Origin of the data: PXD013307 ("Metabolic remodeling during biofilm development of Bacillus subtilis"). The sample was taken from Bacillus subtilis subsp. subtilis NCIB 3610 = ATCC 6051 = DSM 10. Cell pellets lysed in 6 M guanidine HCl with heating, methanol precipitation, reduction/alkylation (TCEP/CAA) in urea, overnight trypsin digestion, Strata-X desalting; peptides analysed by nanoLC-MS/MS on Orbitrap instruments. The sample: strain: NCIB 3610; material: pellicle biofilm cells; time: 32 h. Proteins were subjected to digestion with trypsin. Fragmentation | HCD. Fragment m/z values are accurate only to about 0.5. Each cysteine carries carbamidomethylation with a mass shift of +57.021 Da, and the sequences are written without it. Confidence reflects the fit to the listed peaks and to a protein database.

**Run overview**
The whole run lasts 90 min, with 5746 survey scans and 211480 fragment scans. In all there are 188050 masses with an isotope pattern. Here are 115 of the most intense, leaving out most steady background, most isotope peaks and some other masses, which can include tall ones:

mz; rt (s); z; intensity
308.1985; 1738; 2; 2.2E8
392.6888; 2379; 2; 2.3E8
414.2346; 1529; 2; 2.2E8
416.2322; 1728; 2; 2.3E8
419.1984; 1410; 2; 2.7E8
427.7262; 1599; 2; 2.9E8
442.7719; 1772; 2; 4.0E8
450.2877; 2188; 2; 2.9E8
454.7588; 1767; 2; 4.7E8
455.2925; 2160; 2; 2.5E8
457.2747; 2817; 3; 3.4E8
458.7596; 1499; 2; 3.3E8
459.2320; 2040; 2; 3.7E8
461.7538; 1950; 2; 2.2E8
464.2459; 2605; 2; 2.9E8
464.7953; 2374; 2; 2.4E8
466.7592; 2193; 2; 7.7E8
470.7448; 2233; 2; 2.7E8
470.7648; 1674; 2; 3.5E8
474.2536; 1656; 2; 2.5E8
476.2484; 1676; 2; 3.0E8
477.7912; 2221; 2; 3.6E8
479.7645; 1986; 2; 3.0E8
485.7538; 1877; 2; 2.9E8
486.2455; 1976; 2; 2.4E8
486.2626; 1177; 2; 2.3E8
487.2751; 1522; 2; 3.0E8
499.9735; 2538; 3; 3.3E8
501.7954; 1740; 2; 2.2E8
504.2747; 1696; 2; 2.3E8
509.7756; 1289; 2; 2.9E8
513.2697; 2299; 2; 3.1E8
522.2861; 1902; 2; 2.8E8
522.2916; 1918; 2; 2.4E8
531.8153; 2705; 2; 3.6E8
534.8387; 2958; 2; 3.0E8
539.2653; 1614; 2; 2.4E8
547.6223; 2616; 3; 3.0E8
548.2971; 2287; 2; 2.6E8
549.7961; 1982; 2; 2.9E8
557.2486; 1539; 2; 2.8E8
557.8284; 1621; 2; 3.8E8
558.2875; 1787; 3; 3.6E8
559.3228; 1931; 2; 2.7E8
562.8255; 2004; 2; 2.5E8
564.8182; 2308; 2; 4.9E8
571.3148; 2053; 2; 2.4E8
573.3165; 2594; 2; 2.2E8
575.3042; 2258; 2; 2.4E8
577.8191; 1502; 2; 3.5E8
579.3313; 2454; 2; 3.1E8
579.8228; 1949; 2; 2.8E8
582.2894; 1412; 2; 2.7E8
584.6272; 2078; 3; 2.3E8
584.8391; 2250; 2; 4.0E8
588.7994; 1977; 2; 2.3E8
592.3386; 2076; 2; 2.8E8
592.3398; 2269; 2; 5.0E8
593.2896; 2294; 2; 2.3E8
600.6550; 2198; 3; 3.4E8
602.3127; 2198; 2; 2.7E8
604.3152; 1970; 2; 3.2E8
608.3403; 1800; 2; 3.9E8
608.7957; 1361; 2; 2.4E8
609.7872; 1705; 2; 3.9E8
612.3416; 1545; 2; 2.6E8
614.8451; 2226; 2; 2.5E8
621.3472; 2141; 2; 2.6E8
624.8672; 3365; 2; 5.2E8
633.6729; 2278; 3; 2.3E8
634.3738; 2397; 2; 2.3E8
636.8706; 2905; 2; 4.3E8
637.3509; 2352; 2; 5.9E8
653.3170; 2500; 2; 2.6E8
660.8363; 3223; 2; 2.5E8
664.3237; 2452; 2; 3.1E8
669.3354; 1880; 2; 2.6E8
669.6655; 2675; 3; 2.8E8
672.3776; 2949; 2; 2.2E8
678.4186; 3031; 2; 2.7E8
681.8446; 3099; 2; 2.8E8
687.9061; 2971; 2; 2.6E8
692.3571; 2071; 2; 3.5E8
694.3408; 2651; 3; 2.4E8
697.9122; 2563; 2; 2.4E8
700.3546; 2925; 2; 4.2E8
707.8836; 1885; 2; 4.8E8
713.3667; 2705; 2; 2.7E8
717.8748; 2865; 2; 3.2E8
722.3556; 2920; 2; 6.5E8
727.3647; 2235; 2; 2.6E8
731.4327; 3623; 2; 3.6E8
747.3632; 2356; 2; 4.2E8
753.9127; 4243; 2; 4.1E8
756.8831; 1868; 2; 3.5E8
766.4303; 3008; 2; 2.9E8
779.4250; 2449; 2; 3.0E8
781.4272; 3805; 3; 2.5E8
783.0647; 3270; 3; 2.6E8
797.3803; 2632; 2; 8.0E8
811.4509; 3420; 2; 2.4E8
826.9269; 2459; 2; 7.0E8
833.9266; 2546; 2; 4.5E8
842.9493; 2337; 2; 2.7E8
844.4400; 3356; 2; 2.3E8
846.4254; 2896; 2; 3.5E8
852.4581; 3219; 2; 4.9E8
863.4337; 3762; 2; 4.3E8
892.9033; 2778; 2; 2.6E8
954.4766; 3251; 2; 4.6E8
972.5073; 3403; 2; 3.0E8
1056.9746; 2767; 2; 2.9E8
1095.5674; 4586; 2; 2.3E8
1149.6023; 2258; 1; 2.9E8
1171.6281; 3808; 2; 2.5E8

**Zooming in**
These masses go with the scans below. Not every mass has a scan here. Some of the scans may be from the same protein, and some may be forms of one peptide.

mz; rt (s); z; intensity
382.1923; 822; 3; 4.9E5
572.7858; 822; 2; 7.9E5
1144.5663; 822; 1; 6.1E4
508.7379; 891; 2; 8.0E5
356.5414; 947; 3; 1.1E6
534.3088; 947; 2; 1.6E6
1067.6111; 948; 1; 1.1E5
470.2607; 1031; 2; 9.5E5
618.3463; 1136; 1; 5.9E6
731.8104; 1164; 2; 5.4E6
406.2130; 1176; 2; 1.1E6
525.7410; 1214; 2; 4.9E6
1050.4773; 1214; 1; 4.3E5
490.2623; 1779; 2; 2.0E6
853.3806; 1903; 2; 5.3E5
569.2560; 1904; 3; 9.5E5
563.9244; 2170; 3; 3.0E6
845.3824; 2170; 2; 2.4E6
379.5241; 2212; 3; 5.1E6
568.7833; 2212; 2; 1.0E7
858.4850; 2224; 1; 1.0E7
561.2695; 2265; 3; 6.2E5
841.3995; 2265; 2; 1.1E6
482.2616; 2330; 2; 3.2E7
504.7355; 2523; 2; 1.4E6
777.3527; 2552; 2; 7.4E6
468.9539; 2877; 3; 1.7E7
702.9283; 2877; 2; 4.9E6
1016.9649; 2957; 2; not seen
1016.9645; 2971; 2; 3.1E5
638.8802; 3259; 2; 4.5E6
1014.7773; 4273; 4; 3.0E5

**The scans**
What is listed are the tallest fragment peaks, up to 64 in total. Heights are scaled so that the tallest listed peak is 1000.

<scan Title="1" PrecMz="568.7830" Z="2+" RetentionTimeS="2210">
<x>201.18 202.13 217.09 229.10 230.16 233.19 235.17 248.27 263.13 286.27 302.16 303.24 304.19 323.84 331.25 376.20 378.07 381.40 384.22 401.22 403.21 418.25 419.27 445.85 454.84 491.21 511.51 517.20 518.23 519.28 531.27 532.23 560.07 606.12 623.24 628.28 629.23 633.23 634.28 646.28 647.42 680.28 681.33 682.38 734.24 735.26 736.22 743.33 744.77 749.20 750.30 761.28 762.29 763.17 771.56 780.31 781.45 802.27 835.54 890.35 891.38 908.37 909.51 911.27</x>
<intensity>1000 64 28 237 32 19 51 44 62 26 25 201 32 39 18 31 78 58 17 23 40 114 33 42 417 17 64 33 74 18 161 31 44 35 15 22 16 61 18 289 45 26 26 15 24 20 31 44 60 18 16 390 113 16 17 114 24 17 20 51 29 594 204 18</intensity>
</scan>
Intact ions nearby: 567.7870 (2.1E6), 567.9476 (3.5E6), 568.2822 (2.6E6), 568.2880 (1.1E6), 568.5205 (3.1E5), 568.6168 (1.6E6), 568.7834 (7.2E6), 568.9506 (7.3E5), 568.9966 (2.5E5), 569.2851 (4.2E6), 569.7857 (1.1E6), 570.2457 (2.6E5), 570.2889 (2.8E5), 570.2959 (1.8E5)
Ranking:
1. DIFDDIDRK (99%)
What each peak is: 303.24 y(2) | 418.25 y(3) | 531.27 y(4) | 646.28 y(5) | 761.28 y(6) | 908.37 y(7) | 454.84 y(7) 2+ | 229.10 b(2) | 376.20 b(3) | 491.21 b(4) | 606.12 b(5) | 401.22 y(3)-NH3 | 628.28 y(5)-H2O | 743.33 y(6)-H2O | 890.35 y(7)-H2O | 201.18 a(2) | 419.27 y(3) isotope | 532.23 y(4) isotope | 647.42 y(5) isotope | 762.29 y(6) isotope | 909.51 y(7) isotope

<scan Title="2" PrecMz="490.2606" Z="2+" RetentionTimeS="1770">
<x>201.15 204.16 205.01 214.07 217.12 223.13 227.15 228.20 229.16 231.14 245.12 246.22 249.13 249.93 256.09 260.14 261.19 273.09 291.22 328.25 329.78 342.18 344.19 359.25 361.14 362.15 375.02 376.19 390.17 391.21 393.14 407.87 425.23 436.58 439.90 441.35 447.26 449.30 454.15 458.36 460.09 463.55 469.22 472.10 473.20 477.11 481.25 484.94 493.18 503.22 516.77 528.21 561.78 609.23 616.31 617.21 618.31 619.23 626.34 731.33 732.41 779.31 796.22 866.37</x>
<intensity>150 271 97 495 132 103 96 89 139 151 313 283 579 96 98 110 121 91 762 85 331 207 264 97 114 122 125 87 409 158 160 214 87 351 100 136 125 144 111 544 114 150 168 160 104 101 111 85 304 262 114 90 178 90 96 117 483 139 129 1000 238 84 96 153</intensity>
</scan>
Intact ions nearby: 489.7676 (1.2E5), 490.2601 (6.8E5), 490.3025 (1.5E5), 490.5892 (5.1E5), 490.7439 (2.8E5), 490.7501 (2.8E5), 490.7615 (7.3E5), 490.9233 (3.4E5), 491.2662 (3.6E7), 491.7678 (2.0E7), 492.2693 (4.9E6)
Ranking:
1. TM[Oxidation]LDIVSGK (99%)
What each peak is: 204.16 y(2) | 291.22 y(3) | 390.17 y(4) | 503.22 y(5) | 618.31 y(6) | 731.33 y(7) | 439.90 y(8) 2+ | 249.13 b(2) | 362.15 b(3) | 477.11 b(4) | 273.09 y(3)-H2O | 231.14 b(2)-H2O | 344.19 b(3)-H2O | 481.25 parent-H2O 2+ | 619.23 y(6) isotope | 732.41 y(7) isotope

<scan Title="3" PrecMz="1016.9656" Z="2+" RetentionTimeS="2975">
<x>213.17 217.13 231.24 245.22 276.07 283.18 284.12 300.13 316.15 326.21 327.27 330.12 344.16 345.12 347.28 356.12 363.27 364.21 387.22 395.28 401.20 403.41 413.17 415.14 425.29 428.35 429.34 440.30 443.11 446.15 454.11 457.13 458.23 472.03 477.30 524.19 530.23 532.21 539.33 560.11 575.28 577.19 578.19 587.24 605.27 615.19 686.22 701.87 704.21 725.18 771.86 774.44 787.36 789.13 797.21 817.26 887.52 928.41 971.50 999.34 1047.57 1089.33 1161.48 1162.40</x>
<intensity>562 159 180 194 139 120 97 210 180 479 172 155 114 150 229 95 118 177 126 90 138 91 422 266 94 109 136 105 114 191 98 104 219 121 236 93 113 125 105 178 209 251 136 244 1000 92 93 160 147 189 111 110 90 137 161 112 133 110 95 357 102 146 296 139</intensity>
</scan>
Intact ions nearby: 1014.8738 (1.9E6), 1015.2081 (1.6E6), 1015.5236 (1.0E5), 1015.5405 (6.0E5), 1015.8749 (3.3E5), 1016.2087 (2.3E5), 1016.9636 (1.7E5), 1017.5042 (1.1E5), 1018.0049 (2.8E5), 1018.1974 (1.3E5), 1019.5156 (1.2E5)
Ranking:
1. STEEDNLGVEYAFTLGCK (90%)
What each peak is: 364.21 y(3) | 477.30 y(4) | 300.13 b(3)-H2O | 429.34 b(4)-H2O | 928.41 b(9)-NH3

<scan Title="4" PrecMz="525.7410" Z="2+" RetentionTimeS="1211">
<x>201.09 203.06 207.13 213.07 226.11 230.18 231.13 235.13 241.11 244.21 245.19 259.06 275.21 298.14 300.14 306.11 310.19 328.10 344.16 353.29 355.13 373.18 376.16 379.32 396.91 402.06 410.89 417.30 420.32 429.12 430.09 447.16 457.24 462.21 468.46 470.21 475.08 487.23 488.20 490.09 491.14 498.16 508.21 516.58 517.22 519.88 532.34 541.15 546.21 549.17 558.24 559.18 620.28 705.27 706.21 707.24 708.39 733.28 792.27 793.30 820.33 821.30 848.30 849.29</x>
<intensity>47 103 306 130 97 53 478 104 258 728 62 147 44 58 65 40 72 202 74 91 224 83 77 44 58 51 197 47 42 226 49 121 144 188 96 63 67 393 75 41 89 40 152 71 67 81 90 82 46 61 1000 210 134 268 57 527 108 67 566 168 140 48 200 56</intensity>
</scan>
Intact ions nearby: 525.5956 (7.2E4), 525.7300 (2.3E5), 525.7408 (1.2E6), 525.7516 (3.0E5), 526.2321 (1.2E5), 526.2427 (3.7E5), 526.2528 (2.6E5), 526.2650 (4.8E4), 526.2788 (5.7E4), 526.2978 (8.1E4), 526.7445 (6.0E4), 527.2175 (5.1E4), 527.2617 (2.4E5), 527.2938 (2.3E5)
Ranking:
1. EESFANEPK (99%)
What each peak is: 373.18 y(3) | 487.23 y(4) | 558.24 y(5) | 705.27 y(6) | 353.29 y(6) 2+ | 792.27 y(7) | 259.06 b(2) | 226.11 y(2)-H2O | 355.13 y(3)-H2O | 470.21 y(4)-NH3 | 241.11 b(2)-H2O | 328.10 b(3)-H2O | 475.08 b(4)-H2O | 546.21 b(5)-H2O | 231.13 a(2) | 244.21 y(2) or y(4) 2+ | 488.20 y(4) isotope | 559.18 y(5) isotope | 706.21 y(6) isotope | 793.30 y(7) isotope

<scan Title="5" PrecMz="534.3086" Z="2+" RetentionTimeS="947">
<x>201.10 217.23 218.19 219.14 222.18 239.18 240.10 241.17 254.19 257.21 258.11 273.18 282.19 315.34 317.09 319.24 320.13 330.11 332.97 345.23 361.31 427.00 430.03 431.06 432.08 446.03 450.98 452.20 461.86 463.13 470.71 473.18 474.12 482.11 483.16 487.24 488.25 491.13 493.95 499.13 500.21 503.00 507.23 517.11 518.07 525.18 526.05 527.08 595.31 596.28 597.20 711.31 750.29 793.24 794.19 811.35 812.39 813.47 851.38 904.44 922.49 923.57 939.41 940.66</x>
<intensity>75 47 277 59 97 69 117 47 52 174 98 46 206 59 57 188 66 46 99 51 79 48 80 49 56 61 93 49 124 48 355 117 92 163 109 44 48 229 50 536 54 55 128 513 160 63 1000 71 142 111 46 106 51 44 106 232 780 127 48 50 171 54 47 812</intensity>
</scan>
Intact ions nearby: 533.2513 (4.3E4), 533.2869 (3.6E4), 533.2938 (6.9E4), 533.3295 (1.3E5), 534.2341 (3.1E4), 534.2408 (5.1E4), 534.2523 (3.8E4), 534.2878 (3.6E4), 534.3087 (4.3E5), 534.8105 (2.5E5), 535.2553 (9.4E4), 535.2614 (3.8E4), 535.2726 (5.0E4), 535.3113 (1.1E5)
Ranking:
1. KKTDIYTAK (99%)
What each peak is: 218.19 y(2) | 319.24 y(3) | 482.11 y(4) | 595.31 y(5) | 811.35 y(7) | 939.41 y(8) | 470.71 y(8) 2+ | 257.21 b(2) | 473.18 b(4) | 201.10 y(2)-NH3 | 922.49 y(8)-NH3 | 239.18 b(2)-H2O | 240.10 b(2)-NH3 | 904.44 b(8)-NH3 | 330.11 a(3) | 923.57 y(8)-NH3 isotope

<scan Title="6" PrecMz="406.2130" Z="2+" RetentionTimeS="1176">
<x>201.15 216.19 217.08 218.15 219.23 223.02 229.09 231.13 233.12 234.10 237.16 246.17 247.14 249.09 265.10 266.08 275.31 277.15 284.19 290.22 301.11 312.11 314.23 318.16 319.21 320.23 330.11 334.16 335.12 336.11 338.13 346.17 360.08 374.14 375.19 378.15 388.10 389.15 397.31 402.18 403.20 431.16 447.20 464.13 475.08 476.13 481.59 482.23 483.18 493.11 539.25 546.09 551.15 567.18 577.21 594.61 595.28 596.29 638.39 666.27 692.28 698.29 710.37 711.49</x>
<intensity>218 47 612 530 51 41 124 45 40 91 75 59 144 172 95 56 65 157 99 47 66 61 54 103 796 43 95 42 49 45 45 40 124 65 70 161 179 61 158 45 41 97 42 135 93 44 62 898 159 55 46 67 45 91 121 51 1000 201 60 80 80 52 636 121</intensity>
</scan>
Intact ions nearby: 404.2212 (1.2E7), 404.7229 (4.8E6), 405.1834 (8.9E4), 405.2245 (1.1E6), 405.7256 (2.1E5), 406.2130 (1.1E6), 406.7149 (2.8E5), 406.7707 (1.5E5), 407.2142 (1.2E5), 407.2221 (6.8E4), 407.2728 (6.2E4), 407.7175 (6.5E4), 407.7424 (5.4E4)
Relative to scan 5, the neutral mass is about 256.19 Da lighter. The peaks in common include that scan's y(3), y(4) and y(5). Shifted by that mass: scan 5's b(4) to 217.08 (b(2) here).
Ranking:
1. TDIYTAK (99%)
What each peak is: 319.21 y(3) | 482.23 y(4) | 595.28 y(5) | 710.37 y(6) | 217.08 b(2) | 330.11 b(3) | 201.15 y(2)-NH3 | 312.11 b(3)-H2O | 397.31 parent-H2O 2+ | 483.18 y(4) isotope | 596.29 y(5) isotope | 711.49 y(6) isotope

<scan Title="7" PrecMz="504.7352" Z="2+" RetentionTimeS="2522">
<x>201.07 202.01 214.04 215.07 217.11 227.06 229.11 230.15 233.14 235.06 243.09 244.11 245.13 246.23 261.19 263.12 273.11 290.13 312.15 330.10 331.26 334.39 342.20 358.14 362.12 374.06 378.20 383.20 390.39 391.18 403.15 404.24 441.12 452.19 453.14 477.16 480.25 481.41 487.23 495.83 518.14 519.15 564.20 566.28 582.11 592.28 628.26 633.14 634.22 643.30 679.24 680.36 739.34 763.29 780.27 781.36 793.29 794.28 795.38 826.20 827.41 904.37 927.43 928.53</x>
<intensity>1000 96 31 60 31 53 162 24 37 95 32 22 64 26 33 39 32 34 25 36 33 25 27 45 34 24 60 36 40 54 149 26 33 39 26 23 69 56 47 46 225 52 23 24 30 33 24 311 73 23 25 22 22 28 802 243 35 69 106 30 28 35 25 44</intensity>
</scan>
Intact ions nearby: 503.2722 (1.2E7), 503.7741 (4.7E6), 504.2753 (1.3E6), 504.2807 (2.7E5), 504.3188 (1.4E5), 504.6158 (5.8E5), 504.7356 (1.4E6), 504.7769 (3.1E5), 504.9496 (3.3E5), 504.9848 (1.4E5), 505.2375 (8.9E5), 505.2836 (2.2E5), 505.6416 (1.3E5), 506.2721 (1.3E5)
Against scan 1, this peptide measures about 128.10 Da lighter. The peaks in common include scan 1's b(2). Shifted by that mass: that scan's y(3) to 290.13 (y(2) here), y(4) to 403.15 (y(3) here), y(5) to 518.14 (y(4) here), y(6) to 633.14 (y(5) here), y(7) to 780.27 (y(6) here).
Ranking:
1. DIFDDIDR (85%)
What each peak is: 290.13 y(2) | 403.15 y(3) | 518.14 y(4) | 633.14 y(5) | 780.27 y(6) | 229.11 b(2) | 763.29 y(6)-NH3 | 358.14 b(3)-H2O | 201.07 a(2) | 404.24 y(3) isotope | 519.15 y(4) isotope | 634.22 y(5) isotope | 781.36 y(6) isotope

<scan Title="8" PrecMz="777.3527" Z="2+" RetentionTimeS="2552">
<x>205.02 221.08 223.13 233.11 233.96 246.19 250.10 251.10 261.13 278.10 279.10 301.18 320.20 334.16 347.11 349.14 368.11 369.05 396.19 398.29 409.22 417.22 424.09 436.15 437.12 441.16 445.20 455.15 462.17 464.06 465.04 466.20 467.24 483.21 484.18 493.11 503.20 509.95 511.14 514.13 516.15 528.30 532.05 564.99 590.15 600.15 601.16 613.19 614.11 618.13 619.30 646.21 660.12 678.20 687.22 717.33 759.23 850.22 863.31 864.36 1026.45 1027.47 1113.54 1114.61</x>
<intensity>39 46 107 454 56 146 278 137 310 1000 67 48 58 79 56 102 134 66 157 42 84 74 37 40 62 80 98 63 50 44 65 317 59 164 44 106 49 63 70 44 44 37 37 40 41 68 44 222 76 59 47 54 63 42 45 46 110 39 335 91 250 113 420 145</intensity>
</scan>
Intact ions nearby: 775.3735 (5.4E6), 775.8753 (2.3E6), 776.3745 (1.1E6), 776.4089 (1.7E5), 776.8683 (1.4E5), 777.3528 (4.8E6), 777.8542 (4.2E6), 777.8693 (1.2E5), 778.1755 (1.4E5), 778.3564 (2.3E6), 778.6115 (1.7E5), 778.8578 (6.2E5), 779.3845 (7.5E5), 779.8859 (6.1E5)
Ranking:
1. YNYSYSYFGYVK (99%)
What each peak is: 246.19 y(2) | 409.22 y(3) | 466.20 y(4) | 613.19 y(5) | 863.31 y(7) | 1026.45 y(8) | 1113.54 y(9) | 278.10 b(2) | 441.16 b(3) | 528.30 b(4) | 261.13 b(2)-NH3 | 424.09 b(3)-NH3 | 511.14 b(4)-NH3 | 250.10 a(2) | 467.24 y(4) isotope | 614.11 y(5) isotope | 864.36 y(7) isotope | 1027.47 y(8) isotope | 1114.61 y(9) isotope

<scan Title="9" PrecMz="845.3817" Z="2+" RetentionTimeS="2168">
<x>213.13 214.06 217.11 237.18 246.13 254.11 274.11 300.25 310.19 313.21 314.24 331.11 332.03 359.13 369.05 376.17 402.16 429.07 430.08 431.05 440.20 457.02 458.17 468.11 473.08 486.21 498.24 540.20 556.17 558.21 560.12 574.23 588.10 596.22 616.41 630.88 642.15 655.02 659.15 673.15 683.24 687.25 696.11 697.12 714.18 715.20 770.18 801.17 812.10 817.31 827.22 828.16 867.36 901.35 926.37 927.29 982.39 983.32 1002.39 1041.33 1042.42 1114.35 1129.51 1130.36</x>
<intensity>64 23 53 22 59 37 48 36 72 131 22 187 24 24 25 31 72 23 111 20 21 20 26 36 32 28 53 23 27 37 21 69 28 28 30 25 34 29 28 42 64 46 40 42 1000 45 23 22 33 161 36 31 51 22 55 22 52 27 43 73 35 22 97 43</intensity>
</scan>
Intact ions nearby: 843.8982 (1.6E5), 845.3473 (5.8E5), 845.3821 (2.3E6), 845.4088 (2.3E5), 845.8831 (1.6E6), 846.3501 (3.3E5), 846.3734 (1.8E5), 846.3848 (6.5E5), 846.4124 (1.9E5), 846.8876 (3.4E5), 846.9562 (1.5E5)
Ranking:
1. DTNVMFDGHVTYYK (99%)
What each peak is: 310.19 y(2) | 574.23 y(4) | 867.36 y(7) | 982.39 y(8) | 1129.51 y(9) | 217.11 b(2) | 331.11 b(3) | 430.08 b(4) | 313.21 b(3)-H2O | 402.16 a(4) | 431.05 b(4) isotope | 983.32 y(8) isotope | 1130.36 y(9) isotope

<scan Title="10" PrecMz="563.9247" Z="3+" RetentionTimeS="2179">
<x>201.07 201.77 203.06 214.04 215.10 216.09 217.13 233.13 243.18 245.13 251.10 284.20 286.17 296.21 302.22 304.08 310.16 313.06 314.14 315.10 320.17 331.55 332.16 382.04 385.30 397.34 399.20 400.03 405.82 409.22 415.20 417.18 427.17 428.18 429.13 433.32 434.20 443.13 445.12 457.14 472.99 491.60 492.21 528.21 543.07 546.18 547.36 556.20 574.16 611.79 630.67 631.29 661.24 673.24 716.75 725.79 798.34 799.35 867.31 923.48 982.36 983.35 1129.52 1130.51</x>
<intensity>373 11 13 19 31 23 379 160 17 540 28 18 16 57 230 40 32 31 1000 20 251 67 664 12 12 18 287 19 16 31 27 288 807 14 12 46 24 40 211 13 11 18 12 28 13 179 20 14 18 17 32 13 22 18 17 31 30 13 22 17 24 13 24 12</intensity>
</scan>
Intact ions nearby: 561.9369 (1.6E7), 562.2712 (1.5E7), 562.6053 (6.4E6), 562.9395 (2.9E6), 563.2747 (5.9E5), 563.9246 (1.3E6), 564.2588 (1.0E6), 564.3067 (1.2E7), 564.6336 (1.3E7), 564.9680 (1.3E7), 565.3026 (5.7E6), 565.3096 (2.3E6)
Same neutral mass as scan 9, in a different charge state and at about the same time. Recurring here: that scan's b(2), y(2), y(7), y(8) and y(9).
Ranking:
1. DTNVMFDGHVTYYK (99%)
What each peak is: 310.16 y(2) | 867.31 y(7) | 982.36 y(8) | 1129.52 y(9) | 217.13 b(2) | 313.06 b(3)-H2O | 314.14 b(3)-NH3 | 983.35 y(8) isotope | 1130.51 y(9) isotope

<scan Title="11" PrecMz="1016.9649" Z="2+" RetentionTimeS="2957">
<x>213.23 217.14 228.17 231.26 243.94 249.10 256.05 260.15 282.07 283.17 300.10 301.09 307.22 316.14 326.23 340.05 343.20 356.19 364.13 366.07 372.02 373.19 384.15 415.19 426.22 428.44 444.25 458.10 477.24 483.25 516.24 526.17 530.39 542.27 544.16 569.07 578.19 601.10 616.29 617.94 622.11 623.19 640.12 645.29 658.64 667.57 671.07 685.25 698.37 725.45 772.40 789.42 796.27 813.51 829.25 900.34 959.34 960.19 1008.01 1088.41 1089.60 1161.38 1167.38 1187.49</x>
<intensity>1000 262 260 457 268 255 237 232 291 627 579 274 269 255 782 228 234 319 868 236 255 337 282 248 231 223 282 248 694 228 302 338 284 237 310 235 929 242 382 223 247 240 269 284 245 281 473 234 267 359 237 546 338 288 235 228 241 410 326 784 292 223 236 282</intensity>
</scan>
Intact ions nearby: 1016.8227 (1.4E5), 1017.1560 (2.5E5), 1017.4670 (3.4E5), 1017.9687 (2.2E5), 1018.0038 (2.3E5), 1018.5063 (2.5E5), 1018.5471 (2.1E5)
Ranking:
1. STEEDNLGVEYAFTLGCK (99%)
What each peak is: 307.22 y(2) | 364.13 y(3) | 477.24 y(4) | 578.19 y(5) | 725.45 y(6) | 796.27 y(7) | 959.34 y(8) | 1088.41 y(9) | 1187.49 y(10) | 789.42 b(7) | 300.10 b(3)-H2O | 544.16 b(5)-H2O | 772.40 b(7)-NH3 | 829.25 b(8)-NH3 | 1008.01 parent-H2O 2+ | 1089.60 y(9) isotope

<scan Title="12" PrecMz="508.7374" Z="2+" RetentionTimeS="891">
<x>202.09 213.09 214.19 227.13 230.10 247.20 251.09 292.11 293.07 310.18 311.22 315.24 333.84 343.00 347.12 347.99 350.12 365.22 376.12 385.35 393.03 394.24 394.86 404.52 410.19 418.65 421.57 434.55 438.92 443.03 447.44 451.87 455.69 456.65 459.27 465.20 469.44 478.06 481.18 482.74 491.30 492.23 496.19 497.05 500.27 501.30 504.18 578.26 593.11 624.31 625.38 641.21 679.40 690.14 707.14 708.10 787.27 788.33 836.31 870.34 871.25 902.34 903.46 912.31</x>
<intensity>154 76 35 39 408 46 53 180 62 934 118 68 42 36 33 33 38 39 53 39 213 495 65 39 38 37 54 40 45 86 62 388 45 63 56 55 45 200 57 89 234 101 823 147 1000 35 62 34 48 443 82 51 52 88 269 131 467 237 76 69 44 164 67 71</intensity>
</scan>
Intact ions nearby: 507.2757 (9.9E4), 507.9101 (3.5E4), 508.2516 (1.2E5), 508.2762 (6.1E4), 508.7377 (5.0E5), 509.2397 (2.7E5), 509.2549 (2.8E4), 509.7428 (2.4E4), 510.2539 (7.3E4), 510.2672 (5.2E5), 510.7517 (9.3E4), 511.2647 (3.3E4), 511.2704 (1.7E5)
Ranking:
1. NDYKGEYK (99%)
What each peak is: 310.18 y(2) | 496.19 y(4) | 624.31 y(5) | 787.27 y(6) | 394.24 y(6) 2+ | 902.34 y(7) | 451.87 y(7) 2+ | 230.10 b(2) | 393.03 b(3) | 578.26 b(5) | 707.14 b(6) | 870.34 b(7) | 292.11 y(2)-H2O | 478.06 y(4)-H2O | 213.09 b(2)-NH3 | 376.12 b(3)-NH3 | 504.18 b(4)-NH3 | 690.14 b(6)-NH3 | 202.09 a(2) | 365.22 a(3) | 497.05 y(4) isotope | 625.38 y(5) isotope | 708.10 b(6) isotope | 788.33 y(6) isotope | 871.25 b(7) isotope | 903.46 y(7) isotope

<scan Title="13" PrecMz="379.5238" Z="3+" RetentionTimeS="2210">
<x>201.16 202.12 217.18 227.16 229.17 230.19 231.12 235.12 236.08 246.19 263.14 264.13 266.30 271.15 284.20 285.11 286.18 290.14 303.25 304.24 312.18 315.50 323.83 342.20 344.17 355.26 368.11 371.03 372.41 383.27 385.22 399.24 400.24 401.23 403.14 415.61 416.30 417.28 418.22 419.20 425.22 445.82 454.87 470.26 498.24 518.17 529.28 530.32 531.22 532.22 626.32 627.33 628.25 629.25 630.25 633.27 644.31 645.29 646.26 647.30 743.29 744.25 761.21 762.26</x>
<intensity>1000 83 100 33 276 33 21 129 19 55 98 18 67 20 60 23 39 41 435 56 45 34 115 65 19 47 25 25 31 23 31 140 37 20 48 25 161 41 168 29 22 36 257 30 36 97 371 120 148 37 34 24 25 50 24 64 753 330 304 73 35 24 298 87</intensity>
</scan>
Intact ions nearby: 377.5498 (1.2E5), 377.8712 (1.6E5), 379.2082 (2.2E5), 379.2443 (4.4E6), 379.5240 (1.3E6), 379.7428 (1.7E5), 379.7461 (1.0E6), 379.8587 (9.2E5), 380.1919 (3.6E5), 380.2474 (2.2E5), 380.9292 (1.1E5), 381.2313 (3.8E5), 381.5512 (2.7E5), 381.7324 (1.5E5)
The same neutral mass as scan 1, in a different charge state and at about the same time. The peaks in common include that scan's b(2), y(2), y(3), y(4), y(6) and y(7) 2+.
Ranking:
1. DIFDDIDRK (99%)
What each peak is: 303.25 y(2) | 418.22 y(3) | 531.22 y(4) | 266.30 y(4) 2+ | 323.83 y(5) 2+ | 761.21 y(6) | 454.87 y(7) 2+ | 229.17 b(2) | 201.16 a(2) | 419.20 y(3) isotope | 532.22 y(4) isotope | 762.26 y(6) isotope

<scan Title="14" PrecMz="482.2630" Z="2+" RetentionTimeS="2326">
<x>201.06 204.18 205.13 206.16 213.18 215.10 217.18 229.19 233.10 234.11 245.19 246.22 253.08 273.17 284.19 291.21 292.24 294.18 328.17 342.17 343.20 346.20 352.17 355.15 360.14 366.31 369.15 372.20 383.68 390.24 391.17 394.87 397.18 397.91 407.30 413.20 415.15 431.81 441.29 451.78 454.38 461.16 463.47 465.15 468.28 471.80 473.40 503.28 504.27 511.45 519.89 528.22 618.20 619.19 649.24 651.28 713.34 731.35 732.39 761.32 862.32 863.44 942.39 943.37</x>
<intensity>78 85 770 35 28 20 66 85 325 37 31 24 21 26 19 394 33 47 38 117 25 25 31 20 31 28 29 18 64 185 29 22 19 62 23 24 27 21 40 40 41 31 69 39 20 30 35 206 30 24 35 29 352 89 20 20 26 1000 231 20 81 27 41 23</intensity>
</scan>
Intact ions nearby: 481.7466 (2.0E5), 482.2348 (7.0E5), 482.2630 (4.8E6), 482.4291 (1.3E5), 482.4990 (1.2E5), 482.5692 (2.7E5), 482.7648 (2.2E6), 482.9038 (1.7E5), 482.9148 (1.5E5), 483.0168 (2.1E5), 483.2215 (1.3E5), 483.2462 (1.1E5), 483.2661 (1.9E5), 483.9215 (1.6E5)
Against scan 2, this peptide measures about 16.00 Da lighter. The peaks in common include that scan's y(2), y(3), y(4), y(5), y(6) and y(7). Shifted by that mass: that scan's b(2) to 233.10, b(3) to 346.20, b(4) to 461.16.
Ranking:
1. TMLDIVSGK (99%)
What each peak is: 204.18 y(2) | 291.21 y(3) | 390.24 y(4) | 503.28 y(5) | 618.20 y(6) | 731.35 y(7) | 862.32 y(8) | 233.10 b(2) | 346.20 b(3) | 461.16 b(4) | 273.17 y(3)-H2O | 372.20 y(4)-H2O | 713.34 y(7)-H2O | 215.10 b(2)-H2O | 328.17 b(3)-H2O | 205.13 a(2) | 391.17 y(4) isotope | 504.27 y(5) isotope | 619.19 y(6) isotope | 732.39 y(7) isotope | 863.44 y(8) isotope

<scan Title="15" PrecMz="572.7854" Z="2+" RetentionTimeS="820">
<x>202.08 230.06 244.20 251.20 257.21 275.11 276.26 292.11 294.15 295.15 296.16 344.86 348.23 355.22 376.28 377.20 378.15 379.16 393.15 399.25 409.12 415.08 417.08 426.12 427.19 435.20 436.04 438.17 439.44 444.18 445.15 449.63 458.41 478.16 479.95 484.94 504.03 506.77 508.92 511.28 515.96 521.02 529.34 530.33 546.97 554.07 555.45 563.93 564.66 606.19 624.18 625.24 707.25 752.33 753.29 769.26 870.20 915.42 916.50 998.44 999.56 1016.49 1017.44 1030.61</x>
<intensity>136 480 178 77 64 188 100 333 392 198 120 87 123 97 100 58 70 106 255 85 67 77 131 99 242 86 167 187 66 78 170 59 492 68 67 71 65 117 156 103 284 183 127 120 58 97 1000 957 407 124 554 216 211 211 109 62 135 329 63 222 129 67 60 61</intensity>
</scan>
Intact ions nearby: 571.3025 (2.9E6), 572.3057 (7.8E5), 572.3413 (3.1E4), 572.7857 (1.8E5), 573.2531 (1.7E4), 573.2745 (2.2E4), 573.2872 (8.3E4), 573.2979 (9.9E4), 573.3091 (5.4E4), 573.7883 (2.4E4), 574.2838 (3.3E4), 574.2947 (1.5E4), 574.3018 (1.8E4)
Relative to scan 12, the neutral mass is about 128.10 Da heavier. The peaks in common include that scan's b(2), b(3), b(6) and b(7). Moved by the same mass, divided by the ion's charge: scan 12's y(2) to 438.17 (y(3) here), y(4) to 624.18 (y(5) here), y(5) to 752.33 (y(6) here), y(6) to 915.42 (y(7) here), y(6) 2+ to 458.41 (y(7) 2+ here).
Ranking:
1. NDYKGEYKK (99%)
What each peak is: 275.11 y(2) | 438.17 y(3) | 624.18 y(5) | 752.33 y(6) | 915.42 y(7) | 458.41 y(7) 2+ | 515.96 y(8) 2+ | 230.06 b(2) | 393.15 b(3) | 521.02 b(4) | 707.25 b(6) | 870.20 b(7) | 998.44 b(8) | 257.21 y(2)-H2O | 504.03 b(4)-NH3 | 202.08 a(2) | 563.93 parent-H2O 2+ | 564.66 parent-NH3 2+ | 625.24 y(5) isotope | 753.29 y(6) isotope | 916.50 y(7) isotope | 999.56 b(8) isotope

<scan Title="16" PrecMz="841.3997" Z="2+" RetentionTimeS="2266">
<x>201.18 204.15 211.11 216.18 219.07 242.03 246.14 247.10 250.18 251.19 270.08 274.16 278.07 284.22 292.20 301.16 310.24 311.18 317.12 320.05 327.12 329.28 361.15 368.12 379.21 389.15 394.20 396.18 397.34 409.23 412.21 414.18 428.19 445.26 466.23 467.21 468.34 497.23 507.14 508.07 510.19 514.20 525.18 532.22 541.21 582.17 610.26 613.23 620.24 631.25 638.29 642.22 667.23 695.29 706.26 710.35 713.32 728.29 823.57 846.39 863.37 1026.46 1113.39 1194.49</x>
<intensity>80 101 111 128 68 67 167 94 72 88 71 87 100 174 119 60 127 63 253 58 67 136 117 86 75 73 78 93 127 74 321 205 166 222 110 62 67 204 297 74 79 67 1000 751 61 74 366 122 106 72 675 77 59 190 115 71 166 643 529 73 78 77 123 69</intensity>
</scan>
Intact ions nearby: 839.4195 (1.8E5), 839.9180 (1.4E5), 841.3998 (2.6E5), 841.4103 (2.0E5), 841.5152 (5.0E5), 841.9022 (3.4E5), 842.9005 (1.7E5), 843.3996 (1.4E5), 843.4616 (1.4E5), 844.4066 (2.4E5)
Against scan 8, this peptide measures about 128.09 Da heavier. Recurring here: scan 8's y(2), y(3), y(4), y(5), y(7), y(8) and y(9).
Ranking:
1. KYNYSYSYFGYVK (99%)
What each peak is: 246.14 y(2) | 409.23 y(3) | 466.23 y(4) | 613.23 y(5) | 863.37 y(7) | 1026.46 y(8) | 1113.39 y(9) | 292.20 b(2) | 846.39 y(7)-NH3 | 274.16 b(2)-H2O | 389.15 b(3)-NH3 | 638.29 b(5)-H2O | 541.21 a(4)

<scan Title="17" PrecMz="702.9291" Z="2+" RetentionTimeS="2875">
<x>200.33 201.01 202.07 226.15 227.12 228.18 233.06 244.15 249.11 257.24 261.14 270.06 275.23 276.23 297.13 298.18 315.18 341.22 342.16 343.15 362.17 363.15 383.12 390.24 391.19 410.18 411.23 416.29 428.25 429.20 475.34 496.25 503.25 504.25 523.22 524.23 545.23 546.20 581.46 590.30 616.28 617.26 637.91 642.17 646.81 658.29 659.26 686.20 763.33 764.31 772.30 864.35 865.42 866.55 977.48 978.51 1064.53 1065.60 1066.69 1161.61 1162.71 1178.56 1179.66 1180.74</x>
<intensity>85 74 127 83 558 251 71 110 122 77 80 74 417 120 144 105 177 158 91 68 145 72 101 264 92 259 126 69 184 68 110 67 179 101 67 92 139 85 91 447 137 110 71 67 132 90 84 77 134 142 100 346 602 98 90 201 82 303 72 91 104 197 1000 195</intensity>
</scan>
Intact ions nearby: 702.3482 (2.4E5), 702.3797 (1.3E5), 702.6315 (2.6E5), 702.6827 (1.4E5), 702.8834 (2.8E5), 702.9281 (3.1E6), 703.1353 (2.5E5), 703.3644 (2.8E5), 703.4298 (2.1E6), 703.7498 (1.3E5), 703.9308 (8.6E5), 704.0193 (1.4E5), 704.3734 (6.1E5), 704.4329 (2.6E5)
Ranking:
1. LINSITFLIDKK (99%)
What each peak is: 275.23 y(2) | 390.24 y(3) | 503.25 y(4) | 616.28 y(5) | 763.33 y(6) | 864.35 y(7) | 977.48 y(8) | 1064.53 y(9) | 1178.56 y(10) | 590.30 y(10) 2+ | 227.12 b(2) | 341.22 b(3) | 428.25 b(4) | 642.17 b(6) | 257.24 y(2)-H2O | 1161.61 y(10)-NH3 | 410.18 b(4)-H2O | 523.22 b(5)-H2O | 524.23 b(5)-NH3 | 772.30 b(7)-NH3 | 391.19 y(3) isotope | 429.20 b(4) isotope

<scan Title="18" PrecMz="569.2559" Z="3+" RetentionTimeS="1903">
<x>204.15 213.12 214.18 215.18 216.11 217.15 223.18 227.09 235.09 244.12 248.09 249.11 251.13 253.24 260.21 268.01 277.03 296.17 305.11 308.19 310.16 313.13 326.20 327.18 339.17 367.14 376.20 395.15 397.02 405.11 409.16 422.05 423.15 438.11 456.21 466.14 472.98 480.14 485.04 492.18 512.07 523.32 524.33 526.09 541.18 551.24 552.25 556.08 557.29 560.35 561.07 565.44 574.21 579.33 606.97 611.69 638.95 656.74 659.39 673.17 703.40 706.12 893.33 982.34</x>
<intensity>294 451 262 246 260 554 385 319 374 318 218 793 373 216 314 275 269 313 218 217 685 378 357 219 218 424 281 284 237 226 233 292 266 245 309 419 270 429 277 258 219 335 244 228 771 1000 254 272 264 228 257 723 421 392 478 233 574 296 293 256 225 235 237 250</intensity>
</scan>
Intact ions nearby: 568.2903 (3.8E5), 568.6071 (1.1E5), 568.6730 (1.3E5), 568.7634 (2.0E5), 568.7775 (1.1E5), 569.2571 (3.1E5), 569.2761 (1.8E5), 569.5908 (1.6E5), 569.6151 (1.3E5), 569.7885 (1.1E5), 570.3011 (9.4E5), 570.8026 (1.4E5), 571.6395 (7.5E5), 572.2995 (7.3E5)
Relative to scan 10, the neutral mass is about 15.99 Da heavier. Shared peaks include that scan's b(2), y(2) and y(8).
Ranking:
1. DTNVM[Oxidation]FDGHVTYYK (99%)
What each peak is: 310.16 y(2) | 574.21 y(4) | 673.17 y(5) | 982.34 y(8) | 492.18 y(8) 2+ | 565.44 y(9) 2+ | 638.95 y(10) 2+ | 217.15 b(2) | 313.13 b(3)-H2O

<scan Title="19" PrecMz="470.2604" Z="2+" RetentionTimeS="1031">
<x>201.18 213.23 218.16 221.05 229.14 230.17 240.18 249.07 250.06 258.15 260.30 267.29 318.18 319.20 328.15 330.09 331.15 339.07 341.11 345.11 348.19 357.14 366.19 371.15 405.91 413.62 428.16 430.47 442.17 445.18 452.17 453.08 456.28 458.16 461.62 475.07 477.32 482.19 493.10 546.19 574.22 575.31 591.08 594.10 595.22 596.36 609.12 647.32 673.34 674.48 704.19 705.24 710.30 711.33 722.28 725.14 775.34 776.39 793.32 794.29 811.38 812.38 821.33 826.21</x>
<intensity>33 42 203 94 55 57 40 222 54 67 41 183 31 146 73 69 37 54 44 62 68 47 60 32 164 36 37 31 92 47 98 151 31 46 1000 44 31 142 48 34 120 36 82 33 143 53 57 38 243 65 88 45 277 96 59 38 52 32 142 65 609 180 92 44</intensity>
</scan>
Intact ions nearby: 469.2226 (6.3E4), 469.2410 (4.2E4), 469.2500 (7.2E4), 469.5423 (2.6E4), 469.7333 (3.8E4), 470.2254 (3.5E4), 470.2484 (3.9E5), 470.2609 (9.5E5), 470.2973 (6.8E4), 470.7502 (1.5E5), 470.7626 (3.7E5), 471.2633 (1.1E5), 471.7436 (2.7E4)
Compared with scan 6, the neutral mass is about 128.09 Da heavier. Recurring here: scan 6's y(3), y(4), y(5) and y(6). Shifted by that mass: scan 6's b(2) to 345.11 (b(3) here), b(3) to 458.16 (b(4) here).
Ranking:
1. KTDIYTAK (99%)
What each peak is: 218.16 y(2) | 319.20 y(3) | 482.19 y(4) | 595.22 y(5) | 710.30 y(6) | 811.38 y(7) | 230.17 b(2) | 345.11 b(3) | 458.16 b(4) | 722.28 b(6) | 793.32 b(7) | 328.15 b(3)-NH3 | 775.34 b(7)-H2O | 461.62 parent-H2O 2+ | 596.36 y(5) isotope | 711.33 y(6) isotope | 812.38 y(7) isotope

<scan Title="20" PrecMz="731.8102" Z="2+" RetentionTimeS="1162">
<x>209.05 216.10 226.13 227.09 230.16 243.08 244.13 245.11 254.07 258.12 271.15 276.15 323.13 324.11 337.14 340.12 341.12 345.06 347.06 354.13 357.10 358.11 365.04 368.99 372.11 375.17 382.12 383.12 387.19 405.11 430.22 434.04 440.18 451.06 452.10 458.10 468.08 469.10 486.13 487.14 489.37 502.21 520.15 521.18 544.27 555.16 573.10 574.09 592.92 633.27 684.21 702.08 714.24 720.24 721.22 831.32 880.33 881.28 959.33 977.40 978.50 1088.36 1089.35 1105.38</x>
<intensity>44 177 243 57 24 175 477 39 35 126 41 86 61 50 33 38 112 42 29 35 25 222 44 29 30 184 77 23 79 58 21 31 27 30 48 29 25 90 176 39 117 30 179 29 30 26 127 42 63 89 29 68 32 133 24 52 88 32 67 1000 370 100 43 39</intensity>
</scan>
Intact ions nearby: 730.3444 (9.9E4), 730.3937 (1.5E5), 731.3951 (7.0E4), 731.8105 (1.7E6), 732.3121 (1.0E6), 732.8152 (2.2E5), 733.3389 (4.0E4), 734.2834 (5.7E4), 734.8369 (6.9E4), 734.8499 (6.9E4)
Ranking:
1. NENQPCSLDEEK (99%)
What each peak is: 276.15 y(2) | 405.11 y(3) | 520.15 y(4) | 633.27 y(5) | 720.24 y(6) | 880.33 y(7) | 977.40 y(8) | 489.37 y(8) 2+ | 1105.38 y(9) | 244.13 b(2) | 358.11 b(3) | 486.13 b(4) | 258.12 y(2)-H2O | 387.19 y(3)-H2O | 502.21 y(4)-H2O | 959.33 y(8)-H2O | 1088.36 y(9)-NH3 | 226.13 b(2)-H2O | 340.12 b(3)-H2O | 341.12 b(3)-NH3 | 468.08 b(4)-H2O | 469.10 b(4)-NH3 | 216.10 a(2) | 458.10 a(4) | 555.16 a(5) | 487.14 b(4) isotope | 521.18 y(4) isotope | 721.22 y(6) isotope | 881.28 y(7) isotope | 978.50 y(8) isotope | 1089.35 y(9)-NH3 isotope

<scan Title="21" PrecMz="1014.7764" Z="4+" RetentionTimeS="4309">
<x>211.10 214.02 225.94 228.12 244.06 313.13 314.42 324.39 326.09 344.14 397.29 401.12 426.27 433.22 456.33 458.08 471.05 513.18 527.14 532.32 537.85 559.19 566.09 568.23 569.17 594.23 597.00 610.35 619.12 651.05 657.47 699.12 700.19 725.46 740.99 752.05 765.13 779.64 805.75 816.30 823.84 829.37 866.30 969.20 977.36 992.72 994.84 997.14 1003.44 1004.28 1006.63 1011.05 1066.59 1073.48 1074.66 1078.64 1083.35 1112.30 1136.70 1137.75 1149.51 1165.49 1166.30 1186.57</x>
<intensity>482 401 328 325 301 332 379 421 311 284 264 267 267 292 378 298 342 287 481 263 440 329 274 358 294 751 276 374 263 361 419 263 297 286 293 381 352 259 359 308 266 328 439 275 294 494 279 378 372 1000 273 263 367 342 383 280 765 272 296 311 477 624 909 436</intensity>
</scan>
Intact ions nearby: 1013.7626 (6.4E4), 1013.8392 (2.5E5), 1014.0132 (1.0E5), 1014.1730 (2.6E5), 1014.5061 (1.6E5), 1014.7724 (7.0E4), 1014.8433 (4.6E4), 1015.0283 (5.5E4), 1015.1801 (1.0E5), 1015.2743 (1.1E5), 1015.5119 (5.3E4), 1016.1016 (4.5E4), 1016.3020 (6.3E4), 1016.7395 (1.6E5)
Ranking: unidentified

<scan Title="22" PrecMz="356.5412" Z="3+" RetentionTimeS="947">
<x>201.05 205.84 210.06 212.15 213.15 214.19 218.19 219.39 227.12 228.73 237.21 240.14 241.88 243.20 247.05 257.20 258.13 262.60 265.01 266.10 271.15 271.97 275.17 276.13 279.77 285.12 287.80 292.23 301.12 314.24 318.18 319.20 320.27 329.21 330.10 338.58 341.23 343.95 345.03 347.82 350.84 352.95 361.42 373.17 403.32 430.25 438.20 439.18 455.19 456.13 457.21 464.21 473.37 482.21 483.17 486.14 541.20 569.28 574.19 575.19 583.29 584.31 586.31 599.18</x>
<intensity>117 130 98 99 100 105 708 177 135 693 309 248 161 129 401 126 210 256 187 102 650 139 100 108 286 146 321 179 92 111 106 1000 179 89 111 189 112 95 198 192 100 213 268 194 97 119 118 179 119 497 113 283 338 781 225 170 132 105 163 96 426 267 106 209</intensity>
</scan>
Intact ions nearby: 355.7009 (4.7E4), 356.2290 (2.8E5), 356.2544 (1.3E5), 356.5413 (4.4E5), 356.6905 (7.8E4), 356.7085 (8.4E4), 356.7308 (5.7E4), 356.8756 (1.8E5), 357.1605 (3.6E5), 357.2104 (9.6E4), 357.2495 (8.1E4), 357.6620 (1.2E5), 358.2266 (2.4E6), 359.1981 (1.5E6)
Same neutral mass as scan 5, in a different charge state and at about the same time. Recurring here: scan 5's b(2), b(4), y(2), y(3) and y(4).
Ranking:
1. KKTDIYTAK (98%)
What each peak is: 218.19 y(2) | 319.20 y(3) | 482.21 y(4) | 241.88 y(4) 2+ | 257.20 b(2) | 473.37 b(4) | 237.21 b(4) 2+ | 586.31 b(5) | 483.17 y(4) isotope

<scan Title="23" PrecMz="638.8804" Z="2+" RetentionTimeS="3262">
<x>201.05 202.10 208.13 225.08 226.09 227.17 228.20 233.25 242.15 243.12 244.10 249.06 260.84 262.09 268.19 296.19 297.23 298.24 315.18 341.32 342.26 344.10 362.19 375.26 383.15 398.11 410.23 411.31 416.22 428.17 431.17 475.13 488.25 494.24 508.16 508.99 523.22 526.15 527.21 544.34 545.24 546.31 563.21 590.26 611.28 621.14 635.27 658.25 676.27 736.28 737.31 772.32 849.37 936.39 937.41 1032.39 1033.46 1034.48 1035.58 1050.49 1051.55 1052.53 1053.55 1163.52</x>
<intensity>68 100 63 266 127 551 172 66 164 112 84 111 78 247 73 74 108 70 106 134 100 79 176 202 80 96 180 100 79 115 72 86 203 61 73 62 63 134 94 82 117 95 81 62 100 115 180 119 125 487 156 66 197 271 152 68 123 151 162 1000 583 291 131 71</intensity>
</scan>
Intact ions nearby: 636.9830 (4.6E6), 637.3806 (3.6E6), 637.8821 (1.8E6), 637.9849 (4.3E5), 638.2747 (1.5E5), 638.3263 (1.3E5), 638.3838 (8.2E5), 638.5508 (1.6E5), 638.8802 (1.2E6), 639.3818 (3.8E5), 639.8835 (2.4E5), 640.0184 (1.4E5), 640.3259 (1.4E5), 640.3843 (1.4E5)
Relative to scan 17, this peptide measures about 128.10 Da lighter. Shared peaks include scan 17's b(2), b(3) and b(4). Shifted by that mass: scan 17's y(3) to 262.09 (y(2) here), y(4) to 375.26 (y(3) here), y(5) to 488.25 (y(4) here), y(6) to 635.27 (y(5) here), y(7) to 736.28 (y(6) here).
Ranking:
1. LINSITFLIDK (99%)
What each peak is: 262.09 y(2) | 375.26 y(3) | 488.25 y(4) | 635.27 y(5) | 736.28 y(6) | 849.37 y(7) | 936.39 y(8) | 1050.49 y(9) | 1163.52 y(10) | 227.17 b(2) | 341.32 b(3) | 428.17 b(4) | 416.22 y(7)-H2O 2+ | 1032.39 y(9)-H2O | 1033.46 y(9)-NH3 | 410.23 b(4)-H2O | 523.22 b(5)-H2O | 772.32 b(7)-NH3 | 737.31 y(6) isotope | 937.41 y(8) isotope | 1051.55 y(9) isotope

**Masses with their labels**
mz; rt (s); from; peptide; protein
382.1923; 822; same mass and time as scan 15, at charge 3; NDYKGEYKK; yvcA
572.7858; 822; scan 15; NDYKGEYKK; yvcA
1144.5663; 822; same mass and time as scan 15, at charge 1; NDYKGEYKK; yvcA
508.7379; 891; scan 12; NDYKGEYK; yvcA
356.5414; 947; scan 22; KKTDIYTAK; yvcA
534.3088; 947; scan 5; KKTDIYTAK; yvcA
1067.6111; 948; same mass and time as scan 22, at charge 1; KKTDIYTAK; yvcA
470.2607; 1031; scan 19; KTDIYTAK; yvcA
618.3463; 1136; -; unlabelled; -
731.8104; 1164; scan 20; NENQPCSLDEEK; yvcA
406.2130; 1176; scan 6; TDIYTAK; yvcA
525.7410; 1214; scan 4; EESFANEPK; yvcA
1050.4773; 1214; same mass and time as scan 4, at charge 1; EESFANEPK; yvcA
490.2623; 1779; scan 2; TM[Oxidation]LDIVSGK; yvcA
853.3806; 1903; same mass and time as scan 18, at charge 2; DTNVM[Oxidation]FDGHVTYYK; yvcA
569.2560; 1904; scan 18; DTNVM[Oxidation]FDGHVTYYK; yvcA
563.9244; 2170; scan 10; DTNVMFDGHVTYYK; yvcA
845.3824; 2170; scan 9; DTNVMFDGHVTYYK; yvcA
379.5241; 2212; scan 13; DIFDDIDRK; yvcA
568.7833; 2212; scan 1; DIFDDIDRK; yvcA
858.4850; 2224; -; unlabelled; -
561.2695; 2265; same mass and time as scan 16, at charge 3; KYNYSYSYFGYVK; yvcA
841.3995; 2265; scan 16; KYNYSYSYFGYVK; yvcA
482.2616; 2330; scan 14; TMLDIVSGK; yvcA
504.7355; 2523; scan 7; DIFDDIDR; yvcA
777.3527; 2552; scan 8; YNYSYSYFGYVK; yvcA
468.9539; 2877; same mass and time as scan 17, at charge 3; LINSITFLIDKK; yvcA
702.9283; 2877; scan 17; LINSITFLIDKK; yvcA
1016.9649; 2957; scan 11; STEEDNLGVEYAFTLGCK; yvcA
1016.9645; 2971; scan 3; STEEDNLGVEYAFTLGCK; yvcA
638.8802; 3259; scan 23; LINSITFLIDK; yvcA
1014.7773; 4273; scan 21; unlabelled; -

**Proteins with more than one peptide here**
- Scans 1, 2, 3, 4, 5, 6, 7, 8, 9, 10, 11, 12, 13, 14, 15, 16, 17, 18, 19, 20, 22 and 23: 16 peptides of Putative lipoprotein YvcA (yvcA, O06965). These scans cover residues 115-155, 159-167, 170-220 and 228-239 of its 241 residues.